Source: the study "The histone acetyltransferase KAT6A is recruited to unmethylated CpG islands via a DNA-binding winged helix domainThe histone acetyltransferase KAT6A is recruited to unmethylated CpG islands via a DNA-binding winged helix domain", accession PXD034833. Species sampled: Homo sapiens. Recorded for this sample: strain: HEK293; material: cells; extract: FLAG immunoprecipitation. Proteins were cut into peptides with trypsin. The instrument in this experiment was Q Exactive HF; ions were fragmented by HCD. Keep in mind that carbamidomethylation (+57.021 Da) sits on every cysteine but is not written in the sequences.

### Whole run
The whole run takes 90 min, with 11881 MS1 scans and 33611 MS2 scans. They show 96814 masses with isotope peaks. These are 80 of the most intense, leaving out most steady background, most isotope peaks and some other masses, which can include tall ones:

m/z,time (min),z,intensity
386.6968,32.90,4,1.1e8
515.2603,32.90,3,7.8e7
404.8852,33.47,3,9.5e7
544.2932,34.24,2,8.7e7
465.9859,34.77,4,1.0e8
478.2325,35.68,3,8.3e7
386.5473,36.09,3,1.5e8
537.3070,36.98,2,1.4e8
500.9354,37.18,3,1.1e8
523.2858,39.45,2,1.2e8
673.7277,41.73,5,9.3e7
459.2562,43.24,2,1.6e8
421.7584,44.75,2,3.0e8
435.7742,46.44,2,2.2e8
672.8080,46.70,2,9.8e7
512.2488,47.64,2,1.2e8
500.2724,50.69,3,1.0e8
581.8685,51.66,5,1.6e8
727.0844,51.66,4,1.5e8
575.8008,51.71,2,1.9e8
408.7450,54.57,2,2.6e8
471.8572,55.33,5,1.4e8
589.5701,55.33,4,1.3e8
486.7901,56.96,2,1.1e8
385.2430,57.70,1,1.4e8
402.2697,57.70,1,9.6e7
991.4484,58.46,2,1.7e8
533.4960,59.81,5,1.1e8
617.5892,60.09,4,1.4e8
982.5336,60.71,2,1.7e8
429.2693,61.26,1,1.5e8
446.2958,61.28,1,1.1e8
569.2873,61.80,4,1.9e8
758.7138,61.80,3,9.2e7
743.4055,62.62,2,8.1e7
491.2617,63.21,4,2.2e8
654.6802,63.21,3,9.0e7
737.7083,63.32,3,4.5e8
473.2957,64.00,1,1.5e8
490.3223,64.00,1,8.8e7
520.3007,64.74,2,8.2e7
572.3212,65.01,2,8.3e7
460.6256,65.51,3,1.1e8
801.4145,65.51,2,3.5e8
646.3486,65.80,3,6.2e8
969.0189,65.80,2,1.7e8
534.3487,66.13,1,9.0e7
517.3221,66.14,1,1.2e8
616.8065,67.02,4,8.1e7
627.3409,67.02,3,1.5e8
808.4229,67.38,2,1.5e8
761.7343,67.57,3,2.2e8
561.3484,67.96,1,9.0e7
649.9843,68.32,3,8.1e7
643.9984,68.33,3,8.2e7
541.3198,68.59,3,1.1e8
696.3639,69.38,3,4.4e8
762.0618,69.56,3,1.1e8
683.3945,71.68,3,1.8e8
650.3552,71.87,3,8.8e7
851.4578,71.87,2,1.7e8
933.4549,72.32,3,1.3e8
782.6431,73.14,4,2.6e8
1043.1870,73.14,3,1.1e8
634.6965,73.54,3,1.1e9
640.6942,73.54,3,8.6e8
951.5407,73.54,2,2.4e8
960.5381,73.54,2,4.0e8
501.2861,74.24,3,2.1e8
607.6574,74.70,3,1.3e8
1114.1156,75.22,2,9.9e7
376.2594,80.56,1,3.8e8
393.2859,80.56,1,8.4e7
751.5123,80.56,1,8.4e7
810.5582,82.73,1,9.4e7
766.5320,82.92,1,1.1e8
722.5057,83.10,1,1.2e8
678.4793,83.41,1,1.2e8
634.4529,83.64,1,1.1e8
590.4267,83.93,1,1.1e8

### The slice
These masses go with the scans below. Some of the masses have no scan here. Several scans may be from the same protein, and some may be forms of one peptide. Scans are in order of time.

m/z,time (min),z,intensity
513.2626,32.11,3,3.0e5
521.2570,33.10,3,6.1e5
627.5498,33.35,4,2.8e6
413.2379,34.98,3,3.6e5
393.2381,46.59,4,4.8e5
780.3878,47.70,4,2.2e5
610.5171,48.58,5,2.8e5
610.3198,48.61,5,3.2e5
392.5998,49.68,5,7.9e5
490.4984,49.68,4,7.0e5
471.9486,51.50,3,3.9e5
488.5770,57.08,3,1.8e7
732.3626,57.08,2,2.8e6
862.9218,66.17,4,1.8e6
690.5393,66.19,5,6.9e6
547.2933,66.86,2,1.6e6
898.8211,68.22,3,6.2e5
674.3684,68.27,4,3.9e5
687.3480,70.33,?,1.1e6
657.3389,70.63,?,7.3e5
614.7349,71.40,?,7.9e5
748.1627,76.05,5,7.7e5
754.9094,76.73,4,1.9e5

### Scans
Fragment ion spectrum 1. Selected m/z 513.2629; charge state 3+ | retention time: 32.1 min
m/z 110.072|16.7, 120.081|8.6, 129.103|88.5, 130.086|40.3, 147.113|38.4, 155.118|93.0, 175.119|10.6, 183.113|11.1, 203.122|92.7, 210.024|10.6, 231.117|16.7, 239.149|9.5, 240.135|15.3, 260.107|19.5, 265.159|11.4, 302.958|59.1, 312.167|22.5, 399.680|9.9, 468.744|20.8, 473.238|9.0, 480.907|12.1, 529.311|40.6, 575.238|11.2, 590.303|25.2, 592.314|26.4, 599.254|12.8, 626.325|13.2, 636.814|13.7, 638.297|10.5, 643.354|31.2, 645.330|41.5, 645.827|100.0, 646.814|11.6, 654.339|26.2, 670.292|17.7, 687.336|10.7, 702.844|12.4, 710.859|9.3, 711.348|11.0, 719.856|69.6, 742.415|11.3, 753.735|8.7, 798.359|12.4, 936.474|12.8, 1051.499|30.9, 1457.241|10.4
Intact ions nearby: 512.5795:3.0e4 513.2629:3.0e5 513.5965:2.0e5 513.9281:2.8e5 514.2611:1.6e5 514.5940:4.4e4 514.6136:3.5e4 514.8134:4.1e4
What each peak is: 147.113 [y1 +K]; 592.314 [y5]; 936.474 [y8 +SEK]; 468.744 [y8 2+]; 1051.499 [y9 +D]; 590.303 [y10 2+ +K]; 654.339 [y11 2+ +Q]; 719.856 [y12 2+ +M]; 231.117 [b2 +VM]; 129.103 [y1-H2O]; 130.086 [y1-NH3]; 645.330 [y11-H2O 2+]; 645.827 [y11-NH3 2+]; 710.859 [y12-H2O 2+]; 711.348 [y12-NH3 2+]; 687.336 [b12-H2O 2+]; 203.122 [a2]; 260.107 [internal-MQ]
Top hit: VMQKDSEKNMSIK, probability 0.99

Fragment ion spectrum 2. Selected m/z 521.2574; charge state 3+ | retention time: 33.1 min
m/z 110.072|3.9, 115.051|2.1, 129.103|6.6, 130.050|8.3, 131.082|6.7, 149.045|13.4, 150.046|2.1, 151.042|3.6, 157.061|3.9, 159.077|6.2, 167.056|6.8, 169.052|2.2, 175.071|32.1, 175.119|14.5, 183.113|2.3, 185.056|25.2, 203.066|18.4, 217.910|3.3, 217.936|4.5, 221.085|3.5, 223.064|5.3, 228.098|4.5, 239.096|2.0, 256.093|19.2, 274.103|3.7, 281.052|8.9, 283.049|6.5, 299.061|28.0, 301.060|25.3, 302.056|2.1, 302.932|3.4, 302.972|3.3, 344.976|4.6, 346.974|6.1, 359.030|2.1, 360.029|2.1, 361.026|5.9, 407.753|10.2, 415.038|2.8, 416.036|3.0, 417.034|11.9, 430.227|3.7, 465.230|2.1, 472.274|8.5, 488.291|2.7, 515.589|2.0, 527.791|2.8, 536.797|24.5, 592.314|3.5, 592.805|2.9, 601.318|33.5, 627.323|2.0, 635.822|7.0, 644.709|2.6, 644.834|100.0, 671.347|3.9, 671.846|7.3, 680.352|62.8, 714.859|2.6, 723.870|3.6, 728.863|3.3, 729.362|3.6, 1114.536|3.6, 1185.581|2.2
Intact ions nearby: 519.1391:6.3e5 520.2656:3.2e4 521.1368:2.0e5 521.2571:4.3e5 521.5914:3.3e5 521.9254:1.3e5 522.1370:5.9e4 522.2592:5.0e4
What each peak is: 175.119 [y1 +R]; 488.291 [y5]; 407.753 [y8 2+ +ARV]; 472.274 [y9 2+ +E]; 536.797 [y10 2+ +E]; 601.318 [y11 2+ +E]; 644.834 [y12 2+ +S]; 430.227 [y12 3+]; 680.352 [y13 2+ +A]; 723.870 [y14 2+ +S]; 203.066 [b2 +DS]; 274.103 [b3 +A]; 527.791 [y10-H2O 2+]; 592.314 [y11-H2O 2+]; 592.805 [y11-NH3 2+]; 635.822 [y12-H2O 2+]; 671.347 [y13-H2O 2+]; 714.859 [y14-H2O 2+]; 185.056 [b2-H2O]; 256.093 [b3-H2O]; 175.071 [a2]; 131.082 [internal-SA-CO]; 159.077 [internal-SA]
Top hit: DSASEEEARVGAGKR, probability 0.99

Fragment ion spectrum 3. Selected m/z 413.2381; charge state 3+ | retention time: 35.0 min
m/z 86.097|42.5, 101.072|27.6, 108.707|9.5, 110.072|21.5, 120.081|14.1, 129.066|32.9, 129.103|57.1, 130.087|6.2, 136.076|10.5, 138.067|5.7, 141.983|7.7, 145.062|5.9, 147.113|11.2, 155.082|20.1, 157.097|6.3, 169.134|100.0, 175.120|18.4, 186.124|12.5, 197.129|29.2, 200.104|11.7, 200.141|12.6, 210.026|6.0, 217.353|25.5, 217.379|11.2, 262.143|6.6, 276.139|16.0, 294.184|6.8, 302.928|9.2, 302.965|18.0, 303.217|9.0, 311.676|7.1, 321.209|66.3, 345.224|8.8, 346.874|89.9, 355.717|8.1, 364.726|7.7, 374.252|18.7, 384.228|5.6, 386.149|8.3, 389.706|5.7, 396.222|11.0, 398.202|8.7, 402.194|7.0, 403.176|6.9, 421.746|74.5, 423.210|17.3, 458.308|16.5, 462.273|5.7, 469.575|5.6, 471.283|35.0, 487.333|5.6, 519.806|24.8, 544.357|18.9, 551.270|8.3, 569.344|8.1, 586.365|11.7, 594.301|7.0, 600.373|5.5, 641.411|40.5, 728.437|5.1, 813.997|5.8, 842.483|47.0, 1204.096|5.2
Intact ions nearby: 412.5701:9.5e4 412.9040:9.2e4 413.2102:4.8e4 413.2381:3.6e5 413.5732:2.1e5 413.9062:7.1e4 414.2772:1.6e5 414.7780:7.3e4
What each peak is: 175.120 [y1 +R]; 303.217 [y2 +K]; 374.252 [y3 +A]; 487.333 [y4 +L]; 544.357 [y5 +G]; 641.411 [y6 +P]; 321.209 [y6 2+]; 728.437 [y7 +S]; 364.726 [y7 2+]; 842.483 [y9 +GG]; 421.746 [y9 2+]; 471.283 [y10 2+ +V]; 519.806 [y11 2+ +P]; 346.874 [y11 3+]; 129.066 [b2 +AG]; 200.104 [b3 +A]; 396.222 [b5 +PV]; 355.717 [y7-H2O 2+]; 384.228 [y8-H2O 2+]; 462.273 [y10-H2O 2+]; 101.072 [a2]; 129.103 [internal-VG-CO]; 145.062 [internal-GS]; 155.082 [internal-PG]; 157.097 [internal-VG]; 169.134 [internal-PV-CO]; 197.129 [internal-PV]; 200.141 [internal-AK]; 398.202 [internal-PVGGS]; 86.097 [imm L/I]
Top hit: AGAPVGGSPGLAKR, probability 0.99

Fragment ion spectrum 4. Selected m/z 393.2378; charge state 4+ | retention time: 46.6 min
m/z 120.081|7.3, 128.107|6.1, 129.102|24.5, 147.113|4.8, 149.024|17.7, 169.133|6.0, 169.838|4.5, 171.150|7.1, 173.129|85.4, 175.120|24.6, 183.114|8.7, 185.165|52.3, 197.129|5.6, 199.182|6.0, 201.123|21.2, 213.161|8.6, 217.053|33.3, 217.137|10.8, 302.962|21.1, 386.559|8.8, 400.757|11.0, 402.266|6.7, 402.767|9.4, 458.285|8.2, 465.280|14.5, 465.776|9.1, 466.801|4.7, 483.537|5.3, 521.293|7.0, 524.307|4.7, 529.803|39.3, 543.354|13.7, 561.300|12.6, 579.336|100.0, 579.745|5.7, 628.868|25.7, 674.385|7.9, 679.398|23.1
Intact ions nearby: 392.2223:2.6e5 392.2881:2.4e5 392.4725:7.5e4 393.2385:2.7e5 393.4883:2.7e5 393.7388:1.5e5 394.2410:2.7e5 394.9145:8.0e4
What each peak is: 175.120 [y1 +R]; 400.757 [y6 2+]; 465.280 [y7 2+ +E]; 529.803 [y8 2+ +E]; 579.336 [y9 2+ +V]; 386.559 [y9 3+]; 628.868 [y10 2+ +V]; 679.398 [y11 2+ +T]; 213.161 [b2 +LV]; 521.293 [y8-NH3 2+]; 185.165 [a2]; 173.129 [internal-VT-CO]; 183.114 [internal-VT-H2O]; 201.123 [internal-VT]
Top hit: LVTVVEEKELVRR, probability 0.99

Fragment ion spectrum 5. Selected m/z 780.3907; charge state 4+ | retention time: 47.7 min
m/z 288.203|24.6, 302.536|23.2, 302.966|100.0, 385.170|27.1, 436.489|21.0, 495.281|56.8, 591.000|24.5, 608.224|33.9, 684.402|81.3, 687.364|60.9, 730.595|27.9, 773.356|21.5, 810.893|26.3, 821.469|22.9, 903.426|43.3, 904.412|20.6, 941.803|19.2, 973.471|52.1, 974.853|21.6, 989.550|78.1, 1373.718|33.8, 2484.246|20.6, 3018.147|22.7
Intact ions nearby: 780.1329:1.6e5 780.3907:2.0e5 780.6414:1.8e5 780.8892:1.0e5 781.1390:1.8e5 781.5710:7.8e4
What each peak is: 288.203 [y2 +LR]; 684.402 [y6]; 821.469 [y7 +H]; 989.550 [y9 +PA]; 495.281 [y9 2+]; 1373.718 [y13]; 687.364 [y13 2+]; 810.893 [y15 2+ +SC]; 903.426 [y26 3+]; 973.471 [y28 3+ +PL]; 385.170 [internal-PSAE]
Top hit: AKPLTSTSESHSGTLSCPSAEPAHPLGELR isolated at M+1, probability 0.90

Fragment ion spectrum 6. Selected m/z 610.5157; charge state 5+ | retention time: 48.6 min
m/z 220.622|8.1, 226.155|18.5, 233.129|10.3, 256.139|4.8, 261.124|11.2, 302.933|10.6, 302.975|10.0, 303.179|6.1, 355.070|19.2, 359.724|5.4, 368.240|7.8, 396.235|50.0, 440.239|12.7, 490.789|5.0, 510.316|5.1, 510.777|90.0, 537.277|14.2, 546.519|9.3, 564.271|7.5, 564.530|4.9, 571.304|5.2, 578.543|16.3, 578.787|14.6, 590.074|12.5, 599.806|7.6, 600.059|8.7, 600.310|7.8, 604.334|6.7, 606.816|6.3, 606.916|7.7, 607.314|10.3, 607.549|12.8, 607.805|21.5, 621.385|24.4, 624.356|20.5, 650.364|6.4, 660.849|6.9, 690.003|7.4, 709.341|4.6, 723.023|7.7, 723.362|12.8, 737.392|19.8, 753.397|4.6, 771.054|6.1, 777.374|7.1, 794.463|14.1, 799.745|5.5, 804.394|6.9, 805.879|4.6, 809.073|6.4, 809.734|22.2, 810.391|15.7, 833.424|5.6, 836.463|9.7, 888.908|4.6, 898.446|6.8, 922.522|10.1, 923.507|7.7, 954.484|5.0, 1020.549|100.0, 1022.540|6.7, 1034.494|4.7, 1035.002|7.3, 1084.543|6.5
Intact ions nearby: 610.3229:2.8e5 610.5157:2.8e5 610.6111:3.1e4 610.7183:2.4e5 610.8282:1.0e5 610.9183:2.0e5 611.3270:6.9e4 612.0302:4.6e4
What each peak is: 303.179 [y2 +QR]; 440.239 [y3 +H]; 220.622 [y3 2+]; 256.139 [y4 2+ +A]; 624.356 [y5 +L]; 794.463 [y7 +GL]; 922.522 [y9 +GA]; 660.849 [y13 2+]; 753.397 [y15 2+ +GK]; 833.424 [y16 2+ +C]; 954.484 [y18 2+ +LE]; 1034.494 [y19 2+ +C]; 690.003 [y19 3+]; 723.023 [y20 3+ +V]; 777.374 [y21 3+ +Y]; 809.734 [y22 3+ +P]; 396.235 [b4]; 621.385 [b6 +PK]; 359.724 [b7 2+ +P]; 490.789 [b9 2+ +YV]; 709.341 [b19 3+]; 771.054 [b22 3+ +GAG]; 368.240 [a4]; 606.916 [prec-NH3 5+]; 723.362 [y20 3+ 13C]; 1035.002 [y19 2+ 13C]
Top hit: RAPAPKPYVCLECGKGFGHGAGLLAHQR isolated at M+1, probability 0.99

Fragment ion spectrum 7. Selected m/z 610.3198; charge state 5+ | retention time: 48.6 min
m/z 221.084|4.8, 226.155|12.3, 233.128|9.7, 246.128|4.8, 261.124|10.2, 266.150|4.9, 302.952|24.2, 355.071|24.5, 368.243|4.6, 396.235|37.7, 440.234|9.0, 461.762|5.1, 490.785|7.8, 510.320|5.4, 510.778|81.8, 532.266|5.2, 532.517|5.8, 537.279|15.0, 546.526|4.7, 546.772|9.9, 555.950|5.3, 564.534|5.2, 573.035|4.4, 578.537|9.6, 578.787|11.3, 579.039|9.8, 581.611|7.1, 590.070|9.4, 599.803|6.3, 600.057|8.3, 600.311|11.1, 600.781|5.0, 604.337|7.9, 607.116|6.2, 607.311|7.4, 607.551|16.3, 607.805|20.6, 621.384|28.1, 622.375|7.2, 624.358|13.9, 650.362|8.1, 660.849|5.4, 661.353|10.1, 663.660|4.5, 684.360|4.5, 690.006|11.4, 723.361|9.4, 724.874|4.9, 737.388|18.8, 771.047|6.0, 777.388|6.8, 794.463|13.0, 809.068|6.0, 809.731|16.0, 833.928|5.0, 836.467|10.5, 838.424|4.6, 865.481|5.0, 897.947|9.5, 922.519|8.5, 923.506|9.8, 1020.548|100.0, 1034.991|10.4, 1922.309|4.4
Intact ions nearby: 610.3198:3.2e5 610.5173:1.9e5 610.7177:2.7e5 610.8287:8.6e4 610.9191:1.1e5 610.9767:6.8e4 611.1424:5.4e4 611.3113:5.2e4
What each peak is: 440.234 [y3 +HQR]; 624.358 [y5 +LA]; 794.463 [y7 +GL]; 922.519 [y9 +GA]; 461.762 [y9 2+]; 660.849 [y13 2+]; 555.950 [y16 3+ +CGK]; 897.947 [y17 2+ +E]; 690.006 [y19 3+ +CL]; 777.388 [y21 3+ +YV]; 809.731 [y22 3+ +P]; 396.235 [b4]; 621.384 [b6 +PK]; 490.785 [b9 2+ +PYV]; 663.660 [b18 3+]; 771.047 [b22 3+]; 368.243 [a4]; 266.150 [internal-PAP]
Top hit: RAPAPKPYVCLECGKGFGHGAGLLAHQR, probability 0.90
Apparently also in the isolation window: AQPSVSLGAAYR (2+, m/z 610.33): 537.279 [y5]; 650.362 [y6]; 737.388 [y7]; 836.467 [y8]; 1020.548 [y10]

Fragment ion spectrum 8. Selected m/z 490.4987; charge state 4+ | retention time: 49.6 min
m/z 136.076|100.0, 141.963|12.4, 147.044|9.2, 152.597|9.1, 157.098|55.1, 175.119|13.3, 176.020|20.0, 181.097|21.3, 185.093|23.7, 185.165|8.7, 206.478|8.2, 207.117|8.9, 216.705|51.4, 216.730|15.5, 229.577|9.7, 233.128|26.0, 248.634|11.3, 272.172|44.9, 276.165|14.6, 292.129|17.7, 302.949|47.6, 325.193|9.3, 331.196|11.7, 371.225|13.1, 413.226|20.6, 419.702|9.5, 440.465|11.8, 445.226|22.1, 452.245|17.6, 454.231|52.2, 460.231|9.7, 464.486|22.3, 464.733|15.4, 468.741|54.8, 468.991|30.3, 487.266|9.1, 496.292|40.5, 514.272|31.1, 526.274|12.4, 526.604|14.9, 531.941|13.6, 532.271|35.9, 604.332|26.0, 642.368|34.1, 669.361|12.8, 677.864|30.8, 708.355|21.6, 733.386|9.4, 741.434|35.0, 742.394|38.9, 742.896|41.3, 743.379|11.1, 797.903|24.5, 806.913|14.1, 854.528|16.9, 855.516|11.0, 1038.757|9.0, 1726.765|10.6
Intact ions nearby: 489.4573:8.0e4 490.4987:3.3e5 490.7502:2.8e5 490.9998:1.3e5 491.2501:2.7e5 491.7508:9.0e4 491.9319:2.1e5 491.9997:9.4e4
What each peak is: 175.119 [y1 +R]; 276.165 [y2 +T]; 413.226 [y3 +H]; 207.117 [y3 2+]; 514.272 [y4 +T]; 642.368 [y5 +K]; 741.434 [y6 +V]; 371.225 [y6 2+]; 854.528 [y7 +L]; 496.292 [y8 2+ +H]; 331.196 [y8 3+]; 604.332 [y10 2+ +TD]; 677.864 [y11 2+ +F]; 452.245 [y11 3+]; 742.394 [y12 2+ +E]; 468.741 [y15 4+ +PYQ]; 185.093 [b2 +SP]; 248.634 [y4-H2O 2+]; 669.361 [y11-NH3 2+]; 733.386 [y12-H2O 2+]; 797.903 [y13-NH3 2+]; 157.098 [a2]; 292.129 [internal-YQ]; 136.076 [imm Y]; 468.991 [y15 4+ 13C]; 742.896 [y12 2+ 13C]
Top hit: SPYQEFTDHLVKTHTR, probability 0.99

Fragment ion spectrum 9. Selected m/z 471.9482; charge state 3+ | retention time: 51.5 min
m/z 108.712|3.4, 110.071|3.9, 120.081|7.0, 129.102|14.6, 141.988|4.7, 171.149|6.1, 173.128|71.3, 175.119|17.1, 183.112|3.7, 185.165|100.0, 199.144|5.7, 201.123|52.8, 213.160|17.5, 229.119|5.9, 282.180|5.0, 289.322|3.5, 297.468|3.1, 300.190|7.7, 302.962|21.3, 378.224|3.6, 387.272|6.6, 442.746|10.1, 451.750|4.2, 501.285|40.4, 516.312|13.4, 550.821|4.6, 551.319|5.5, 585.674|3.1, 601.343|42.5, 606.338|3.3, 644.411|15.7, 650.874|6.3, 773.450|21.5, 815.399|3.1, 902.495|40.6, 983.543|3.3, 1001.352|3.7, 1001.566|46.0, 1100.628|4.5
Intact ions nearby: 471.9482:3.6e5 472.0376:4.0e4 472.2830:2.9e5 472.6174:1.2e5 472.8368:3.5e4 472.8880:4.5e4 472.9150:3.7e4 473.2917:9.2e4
Compared with scan 4, this peptide measures about 156.10 Da lighter. Shared peaks include scan 4's b2 and y1. Moved by the same mass, divided by the ion's charge: that scan's y8 2+ to 451.750 (y7 2+ here), y9 2+ to 501.285 (y8 2+ here), y10 2+ to 550.821 (y9 2+ here), y11 2+ to 601.343 (y10 2+ here).
What each peak is: 175.119 [y1 +R]; 387.272 [y3 +LV]; 516.312 [y4 +E]; 644.411 [y5 +K]; 773.450 [y6 +E]; 902.495 [y7 +E]; 451.750 [y7 2+]; 1001.566 [y8 +V]; 501.285 [y8 2+]; 1100.628 [y9 +V]; 550.821 [y9 2+]; 601.343 [y10 2+ +T]; 650.874 [y11 2+ +V]; 213.160 [b2 +LV]; 378.224 [y6-H2O 2+]; 442.746 [y7-H2O 2+]; 983.543 [y8-H2O]; 185.165 [a2]; 171.149 [internal-VV-CO]; 173.128 [internal-VT-CO]; 183.112 [internal-VT-H2O]; 199.144 [internal-VV]; 201.123 [internal-VT]; 229.119 [internal-VE]; 282.180 [internal-VTV-H2O]; 300.190 [internal-VTV]; 551.319 [y9 2+ 13C]
Top hit: LVTVVEEKELVR, probability 0.99

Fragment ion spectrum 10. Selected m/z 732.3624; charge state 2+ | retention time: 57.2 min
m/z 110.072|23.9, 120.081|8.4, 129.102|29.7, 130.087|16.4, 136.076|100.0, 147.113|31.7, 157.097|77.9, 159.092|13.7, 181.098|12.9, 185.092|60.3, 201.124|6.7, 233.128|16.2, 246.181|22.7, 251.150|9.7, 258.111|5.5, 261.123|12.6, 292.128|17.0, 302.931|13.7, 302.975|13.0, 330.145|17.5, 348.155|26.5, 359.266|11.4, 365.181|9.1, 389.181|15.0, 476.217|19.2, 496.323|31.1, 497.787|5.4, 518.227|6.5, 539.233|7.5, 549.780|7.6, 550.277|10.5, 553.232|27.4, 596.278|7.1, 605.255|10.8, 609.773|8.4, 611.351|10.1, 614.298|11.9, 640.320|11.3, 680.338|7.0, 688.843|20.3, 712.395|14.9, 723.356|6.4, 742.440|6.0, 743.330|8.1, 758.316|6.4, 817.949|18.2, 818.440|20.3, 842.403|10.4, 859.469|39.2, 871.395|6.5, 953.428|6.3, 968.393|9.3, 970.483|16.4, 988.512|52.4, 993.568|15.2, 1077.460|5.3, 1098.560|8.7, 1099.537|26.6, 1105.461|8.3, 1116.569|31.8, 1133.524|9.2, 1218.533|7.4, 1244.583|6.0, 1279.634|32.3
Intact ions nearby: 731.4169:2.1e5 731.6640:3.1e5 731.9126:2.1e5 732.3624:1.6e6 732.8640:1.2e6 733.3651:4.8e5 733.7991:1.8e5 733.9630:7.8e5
Compared with scan 8, this peptide measures about 495.26 Da lighter. Shared peaks include that scan's b2. Moved by the same mass: that scan's y5 to 147.113 (y1 here), y6 to 246.181 (y2 here), y7 to 359.266 (y3 here).
What each peak is: 147.113 [y1 +K]; 246.181 [y2 +V]; 359.266 [y3 +L]; 496.323 [y4 +H]; 611.351 [y5 +D]; 712.395 [y6 +T]; 859.469 [y7 +F]; 988.512 [y8 +E]; 1116.569 [y9 +Q]; 1279.634 [y10 +Y]; 640.320 [y10 2+]; 688.843 [y11 2+ +P]; 185.092 [b2 +SP]; 348.155 [b3 +Y]; 476.217 [b4 +Q]; 605.255 [b5 +E]; 968.393 [b8 +FTD]; 1105.461 [b9 +H]; 553.232 [b9 2+]; 1218.533 [b10 +L]; 609.773 [b10 2+]; 129.102 [y1-H2O]; 130.087 [y1-NH3]; 1098.560 [y9-H2O]; 1099.537 [y9-NH3]; 549.780 [y9-H2O 2+]; 550.277 [y9-NH3 2+]; 680.338 [y11-NH3 2+]; 330.145 [b3-H2O]; 157.097 [a2]; 1077.460 [a9]; 723.356 [prec-H2O 2+]; 233.128 [internal-PY-CO]; 251.150 [internal-HL]; 258.111 [internal-QE]; 261.123 [internal-PY]; 292.128 [internal-YQ]; 389.181 [internal-PYQ]; 518.227 [internal-PYQE]; 110.072 [imm H]; 120.081 [imm F]; 136.076 [imm Y]
Top hit: SPYQEFTDHLVK, probability 0.99

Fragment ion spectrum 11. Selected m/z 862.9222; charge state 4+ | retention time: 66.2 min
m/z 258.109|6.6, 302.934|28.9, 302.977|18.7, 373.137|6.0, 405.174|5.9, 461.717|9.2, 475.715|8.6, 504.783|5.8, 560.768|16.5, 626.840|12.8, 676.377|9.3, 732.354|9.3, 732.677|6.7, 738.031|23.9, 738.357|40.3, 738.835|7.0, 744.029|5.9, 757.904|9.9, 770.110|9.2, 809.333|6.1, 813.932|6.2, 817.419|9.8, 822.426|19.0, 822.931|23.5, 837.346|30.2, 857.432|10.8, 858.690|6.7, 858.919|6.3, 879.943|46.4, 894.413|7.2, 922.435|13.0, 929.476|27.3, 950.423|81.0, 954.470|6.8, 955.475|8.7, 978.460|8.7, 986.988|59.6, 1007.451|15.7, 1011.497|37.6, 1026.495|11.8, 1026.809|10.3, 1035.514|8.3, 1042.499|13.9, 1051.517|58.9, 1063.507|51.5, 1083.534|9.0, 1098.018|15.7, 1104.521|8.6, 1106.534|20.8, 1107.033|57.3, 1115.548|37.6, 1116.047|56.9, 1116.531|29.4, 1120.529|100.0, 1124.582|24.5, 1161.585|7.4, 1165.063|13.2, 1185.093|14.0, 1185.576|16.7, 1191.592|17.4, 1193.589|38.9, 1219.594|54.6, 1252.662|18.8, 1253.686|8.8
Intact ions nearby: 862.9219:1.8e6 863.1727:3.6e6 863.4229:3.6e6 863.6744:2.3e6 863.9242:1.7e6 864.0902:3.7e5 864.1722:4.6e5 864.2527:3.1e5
What each peak is: 817.419 [y6]; 954.470 [y7 +H]; 1011.497 [y8 +G]; 1124.582 [y9 +L]; 1252.662 [y10 +K]; 626.840 [y10 2+]; 676.377 [y11 2+ +V]; 757.904 [y12 2+ +Y]; 822.426 [y13 2+ +E]; 879.943 [y14 2+ +D]; 929.476 [y15 2+ +V]; 986.988 [y16 2+ +D]; 1051.517 [y17 2+ +E]; 1115.548 [y18 2+ +Q]; 744.029 [y18 3+]; 1165.063 [y19 2+ +V]; 1193.589 [y20 2+ +G]; 837.346 [b7]; 950.423 [b8 +L]; 475.715 [b8 2+]; 1063.507 [b9 +L]; 1120.529 [b10 +G]; 560.768 [b10 2+]; 1219.594 [b11 +V]; 1042.499 [y17-H2O 2+]; 1106.534 [y18-H2O 2+]; 1107.033 [y18-NH3 2+]; 894.413 [b16-H2O 2+]; 1035.514 [a9]; 258.109 [internal-QE]; 373.137 [internal-QED]; 822.931 [y13 2+ 13C]; 1116.047 [y18 2+ 13C]
Top hit: SDYDREALLGVQEDVDEYVKLGHEEQQKR, probability 0.99

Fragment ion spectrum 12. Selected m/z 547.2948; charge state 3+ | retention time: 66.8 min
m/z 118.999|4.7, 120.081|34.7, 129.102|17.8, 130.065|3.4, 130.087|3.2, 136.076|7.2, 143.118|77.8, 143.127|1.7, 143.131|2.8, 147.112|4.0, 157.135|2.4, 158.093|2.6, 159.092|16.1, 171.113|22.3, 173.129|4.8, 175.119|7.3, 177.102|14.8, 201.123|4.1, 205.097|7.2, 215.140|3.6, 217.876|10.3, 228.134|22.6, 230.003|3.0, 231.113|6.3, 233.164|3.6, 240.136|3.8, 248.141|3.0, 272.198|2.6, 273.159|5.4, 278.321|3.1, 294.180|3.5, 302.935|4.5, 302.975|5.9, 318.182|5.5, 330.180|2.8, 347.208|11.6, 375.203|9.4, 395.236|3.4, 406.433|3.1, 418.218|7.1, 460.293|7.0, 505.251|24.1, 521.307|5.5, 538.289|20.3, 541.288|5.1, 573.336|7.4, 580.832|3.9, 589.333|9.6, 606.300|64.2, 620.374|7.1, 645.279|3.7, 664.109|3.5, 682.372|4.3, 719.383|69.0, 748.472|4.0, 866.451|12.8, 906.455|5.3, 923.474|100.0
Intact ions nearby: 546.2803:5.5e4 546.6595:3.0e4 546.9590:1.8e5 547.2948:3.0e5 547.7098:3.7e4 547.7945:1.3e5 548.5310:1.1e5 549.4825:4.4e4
What each peak is: 147.112 [y1 +K]; 294.180 [y2 +F]; 521.307 [y4 +VQ]; 620.374 [y5 +V]; 748.472 [y6 +K]; 589.333 [y10 2+]; 682.372 [y11 2+ +W]; 129.102 [y1-H2O]; 130.087 [y1-NH3]; 645.279 [b5-H2O]; 248.141 [a2]; 541.288 [prec-NH3 3+]; 120.081 [imm F]; 159.092 [imm W]
Top hit: QFWSNVEKVVQFK isolated at M+1, probability 0.90

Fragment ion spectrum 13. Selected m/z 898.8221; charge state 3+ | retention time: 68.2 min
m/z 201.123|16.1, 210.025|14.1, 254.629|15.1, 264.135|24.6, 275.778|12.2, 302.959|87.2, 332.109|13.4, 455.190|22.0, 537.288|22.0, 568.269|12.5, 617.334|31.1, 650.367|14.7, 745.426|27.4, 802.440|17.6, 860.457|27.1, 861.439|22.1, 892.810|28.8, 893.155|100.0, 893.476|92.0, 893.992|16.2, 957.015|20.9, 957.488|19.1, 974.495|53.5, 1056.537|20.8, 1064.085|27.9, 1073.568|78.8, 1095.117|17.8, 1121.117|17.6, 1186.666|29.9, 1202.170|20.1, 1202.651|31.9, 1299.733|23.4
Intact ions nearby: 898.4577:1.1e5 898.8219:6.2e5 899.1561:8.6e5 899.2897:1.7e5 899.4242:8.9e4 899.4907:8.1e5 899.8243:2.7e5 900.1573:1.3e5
What each peak is: 617.334 [y5]; 745.426 [y6 +K]; 860.457 [y7 +D]; 974.495 [y8 +N]; 1073.568 [y9 +V]; 537.288 [y9 2+]; 1186.666 [y10 +I]; 1299.733 [y11 +L]; 650.367 [y11 2+]; 1064.085 [y18 2+]; 1202.170 [y20 2+ +YL]; 455.190 [b3 +QYY]; 568.269 [b4 +L]; 1056.537 [y9-NH3]; 802.440 [b13-H2O 2+]; 264.135 [a2]; 892.810 [prec-H2O 3+]; 893.155 [prec-NH3 3+]; 201.123 [internal-LS]
Top hit: QYYLSKIEELQLIVNDKSQNLR, probability 0.90

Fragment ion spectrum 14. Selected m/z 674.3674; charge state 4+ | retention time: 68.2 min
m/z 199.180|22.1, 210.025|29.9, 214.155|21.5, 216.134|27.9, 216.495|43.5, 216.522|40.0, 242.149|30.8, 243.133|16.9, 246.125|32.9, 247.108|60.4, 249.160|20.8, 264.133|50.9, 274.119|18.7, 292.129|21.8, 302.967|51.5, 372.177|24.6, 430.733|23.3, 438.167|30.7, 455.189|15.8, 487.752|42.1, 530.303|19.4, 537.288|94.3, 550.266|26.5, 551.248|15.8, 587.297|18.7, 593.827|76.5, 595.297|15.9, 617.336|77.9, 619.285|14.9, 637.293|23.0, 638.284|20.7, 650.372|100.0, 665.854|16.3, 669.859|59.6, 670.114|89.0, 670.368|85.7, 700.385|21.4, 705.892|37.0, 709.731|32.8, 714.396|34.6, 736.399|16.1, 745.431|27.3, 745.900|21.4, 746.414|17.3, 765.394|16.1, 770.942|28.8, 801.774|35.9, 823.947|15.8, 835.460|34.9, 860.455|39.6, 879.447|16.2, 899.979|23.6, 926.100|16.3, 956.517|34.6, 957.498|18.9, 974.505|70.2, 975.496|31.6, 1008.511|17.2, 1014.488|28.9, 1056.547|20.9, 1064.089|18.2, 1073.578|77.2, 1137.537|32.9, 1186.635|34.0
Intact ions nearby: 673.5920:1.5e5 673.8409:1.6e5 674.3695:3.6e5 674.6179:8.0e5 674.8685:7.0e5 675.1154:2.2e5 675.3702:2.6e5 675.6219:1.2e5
The same neutral mass as scan 13, in a different charge state and at about the same time. Shared peaks include that scan's y5, y6, y7, y8, y9, y9 2+, y11 2+ and y18 2+.
What each peak is: 530.303 [y4]; 617.336 [y5 +S]; 745.431 [y6 +K]; 860.455 [y7 +D]; 430.733 [y7 2+]; 974.505 [y8 +N]; 487.752 [y8 2+]; 1073.578 [y9 +V]; 537.288 [y9 2+]; 1186.635 [y10 +I]; 593.827 [y10 2+]; 650.372 [y11 2+ +L]; 714.396 [y12 2+ +Q]; 770.942 [y13 2+ +L]; 835.460 [y14 2+ +E]; 899.979 [y15 2+ +E]; 956.517 [y16 2+ +I]; 1064.089 [y18 2+ +SK]; 709.731 [y18 3+]; 801.774 [y20 3+ +YL]; 292.129 [b2 +QY]; 455.189 [b3 +Y]; 975.496 [b16 2+]; 1056.547 [y9-NH3]; 705.892 [y12-NH3 2+]; 274.119 [b2-H2O]; 438.167 [b3-NH3]; 550.266 [b4-H2O]; 551.248 [b4-NH3]; 637.293 [b5-H2O]; 638.284 [b5-NH3]; 765.394 [b6-H2O]; 879.447 [b7-NH3]; 1008.511 [b8-NH3]; 1137.537 [b9-NH3]; 745.900 [b12-H2O 2+]; 264.133 [a2]; 669.859 [prec-H2O 4+]; 670.114 [prec-NH3 4+]; 214.155 [internal-LQ-CO]; 216.134 [internal-SK]; 242.149 [internal-LQ]; 243.133 [internal-IE]; 372.177 [internal-IEE]; 670.368 [prec-NH3 4+ 13C]
Top hit: QYYLSKIEELQLIVNDKSQNLR, probability 0.99

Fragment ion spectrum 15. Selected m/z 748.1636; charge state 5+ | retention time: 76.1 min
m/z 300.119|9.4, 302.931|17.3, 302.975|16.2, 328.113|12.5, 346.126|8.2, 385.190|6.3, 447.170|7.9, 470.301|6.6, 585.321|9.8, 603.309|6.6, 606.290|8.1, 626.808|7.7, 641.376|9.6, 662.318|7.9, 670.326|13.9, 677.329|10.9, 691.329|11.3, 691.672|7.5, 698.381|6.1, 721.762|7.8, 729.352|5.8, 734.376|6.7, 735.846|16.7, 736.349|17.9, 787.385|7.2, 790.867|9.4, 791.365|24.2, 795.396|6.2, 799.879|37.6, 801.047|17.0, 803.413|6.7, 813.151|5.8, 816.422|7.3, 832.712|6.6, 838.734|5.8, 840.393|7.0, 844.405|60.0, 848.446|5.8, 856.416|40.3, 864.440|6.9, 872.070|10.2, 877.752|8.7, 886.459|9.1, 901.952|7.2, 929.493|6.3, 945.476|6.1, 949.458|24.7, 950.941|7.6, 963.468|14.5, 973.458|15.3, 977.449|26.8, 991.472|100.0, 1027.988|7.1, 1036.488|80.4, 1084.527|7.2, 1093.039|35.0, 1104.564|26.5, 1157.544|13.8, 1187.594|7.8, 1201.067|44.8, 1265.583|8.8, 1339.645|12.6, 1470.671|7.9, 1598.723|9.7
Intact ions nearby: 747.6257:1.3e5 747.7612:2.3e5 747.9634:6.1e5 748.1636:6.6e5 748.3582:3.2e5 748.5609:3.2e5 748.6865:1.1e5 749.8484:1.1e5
What each peak is: 606.290 [y5]; 677.329 [y6 +A]; 840.393 [y7 +Y]; 977.449 [y8 +H]; 626.808 [y10 2+ +FK]; 1339.645 [y11 +S]; 670.326 [y11 2+]; 1470.671 [y12 +M]; 735.846 [y12 2+]; 1598.723 [y13 +Q]; 799.879 [y13 2+]; 856.416 [y14 2+ +I]; 949.458 [y15 2+ +W]; 662.318 [y16 3+ +S]; 1036.488 [y17 2+ +S]; 691.329 [y17 3+]; 1093.039 [y18 2+ +L]; 1157.544 [y19 2+ +E]; 1201.067 [y20 2+ +S]; 801.047 [y20 3+]; 1265.583 [y21 2+ +E]; 877.752 [y22 3+ +T]; 470.301 [b4]; 585.321 [b5 +D]; 787.385 [b7 +SD]; 844.405 [b8 +G]; 991.472 [b9 +F]; 1104.564 [b10 +L]; 603.309 [b11 2+ +T]; 790.867 [y13-H2O 2+]; 791.365 [y13-NH3 2+]; 1027.988 [y17-NH3 2+]; 1084.527 [y18-NH3 2+]; 385.190 [b7-H2O 2+]; 973.458 [b9-H2O]; 1187.594 [b11-H2O]; 328.113 [internal-ESE-H2O]; 346.126 [internal-ESE]; 447.170 [internal-TESE]; 736.349 [y12 2+ 13C]
Top hit: KIDLDSDGFLTESELSSWIQMSFKHYAMQEAK isolated at M+2, probability 0.99

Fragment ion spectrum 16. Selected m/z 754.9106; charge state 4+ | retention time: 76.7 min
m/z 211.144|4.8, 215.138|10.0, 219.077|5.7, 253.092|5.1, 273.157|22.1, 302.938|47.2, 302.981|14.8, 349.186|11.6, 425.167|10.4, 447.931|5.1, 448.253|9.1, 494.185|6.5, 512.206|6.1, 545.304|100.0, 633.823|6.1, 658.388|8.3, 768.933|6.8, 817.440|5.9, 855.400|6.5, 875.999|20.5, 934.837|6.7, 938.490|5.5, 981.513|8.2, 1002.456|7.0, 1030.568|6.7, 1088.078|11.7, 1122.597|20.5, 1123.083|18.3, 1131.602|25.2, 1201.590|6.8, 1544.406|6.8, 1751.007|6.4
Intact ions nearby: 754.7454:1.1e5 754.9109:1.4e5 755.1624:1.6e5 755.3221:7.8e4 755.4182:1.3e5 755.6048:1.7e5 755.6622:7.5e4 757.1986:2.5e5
What each peak is: 349.186 [y3 +SSR]; 448.253 [y4 +V]; 545.304 [y5 +P]; 273.157 [y5 2+]; 658.388 [y6 +L]; 633.823 [y12 2+]; 934.837 [y25 3+]; 215.138 [b2 +TL]; 1751.007 [b15]; 875.999 [b15 2+]; 1030.568 [b18 2+ +PPD]; 1088.078 [b19 2+ +D]; 1131.602 [b20 2+ +S]; 1122.597 [b20-H2O 2+]; 1123.083 [b20-NH3 2+]; 211.144 [internal-PL]; 425.167 [internal-PPDD]
Top hit: TLFGFLGKIDELRLFPPDDSPLPVSSR, probability 0.90

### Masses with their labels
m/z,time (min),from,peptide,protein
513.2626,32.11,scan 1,VMQKDSEKNMSIK,PSMC5
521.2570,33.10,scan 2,DSASEEEARVGAGKR,LYAR
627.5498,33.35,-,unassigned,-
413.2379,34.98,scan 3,AGAPVGGSPGLAKR,SRCAP
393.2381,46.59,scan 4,LVTVVEEKELVRR,SRCAP
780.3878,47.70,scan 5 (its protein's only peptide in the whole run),AKPLTSTSESHSGTLSCPSAEPAHPLGELR isolated at M+1,ZBTB39 (rests on one peptide)
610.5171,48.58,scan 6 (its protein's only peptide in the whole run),RAPAPKPYVCLECGKGFGHGAGLLAHQR isolated at M+1,ZNF787 (rests on one peptide)
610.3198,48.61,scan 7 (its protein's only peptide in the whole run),RAPAPKPYVCLECGKGFGHGAGLLAHQR,ZNF787 (rests on one peptide)
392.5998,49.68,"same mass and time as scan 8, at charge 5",SPYQEFTDHLVKTHTR,RPS2
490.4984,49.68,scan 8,SPYQEFTDHLVKTHTR,RPS2
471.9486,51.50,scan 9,LVTVVEEKELVR,SRCAP
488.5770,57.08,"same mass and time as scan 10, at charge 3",SPYQEFTDHLVK,RPS2
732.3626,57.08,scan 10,SPYQEFTDHLVK,RPS2
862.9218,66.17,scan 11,SDYDREALLGVQEDVDEYVKLGHEEQQKR,RCN2
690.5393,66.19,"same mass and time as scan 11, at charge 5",SDYDREALLGVQEDVDEYVKLGHEEQQKR,RCN2
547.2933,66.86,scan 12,QFWSNVEKVVQFK isolated at M+1,SRCAP
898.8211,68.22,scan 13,QYYLSKIEELQLIVNDKSQNLR,PSMC5
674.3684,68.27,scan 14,QYYLSKIEELQLIVNDKSQNLR,PSMC5
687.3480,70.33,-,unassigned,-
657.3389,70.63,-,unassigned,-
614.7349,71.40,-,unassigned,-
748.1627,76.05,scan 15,KIDLDSDGFLTESELSSWIQMSFKHYAMQEAK isolated at M+2,RCN2
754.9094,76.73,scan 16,TLFGFLGKIDELRLFPPDDSPLPVSSR,SRSF11

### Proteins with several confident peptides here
- Scans 1, 13 and 14: 2 peptides of 26S proteasome regulatory subunit 8 (PSMC5, P62195). These scans cover residues 22-43 and 390-402 of its 406 residues.
- Scans 3, 4, 9 and 12: 4 peptides of Helicase SRCAP (SRCAP, Q6ZRS2). These scans cover residues 204-216, 2754-2766 and 3141-3154 of its 3230 residues.
- Scans 8 and 10: 2 peptides of Small ribosomal subunit protein uS5 (RPS2, P15880). These scans cover residues 264-279 of its 293 residues.
- Scans 11 and 15: 2 peptides of Reticulocalbin-2 (RCN2, Q14257). These scans cover residues 37-65 and 72-103 of its 317 residues.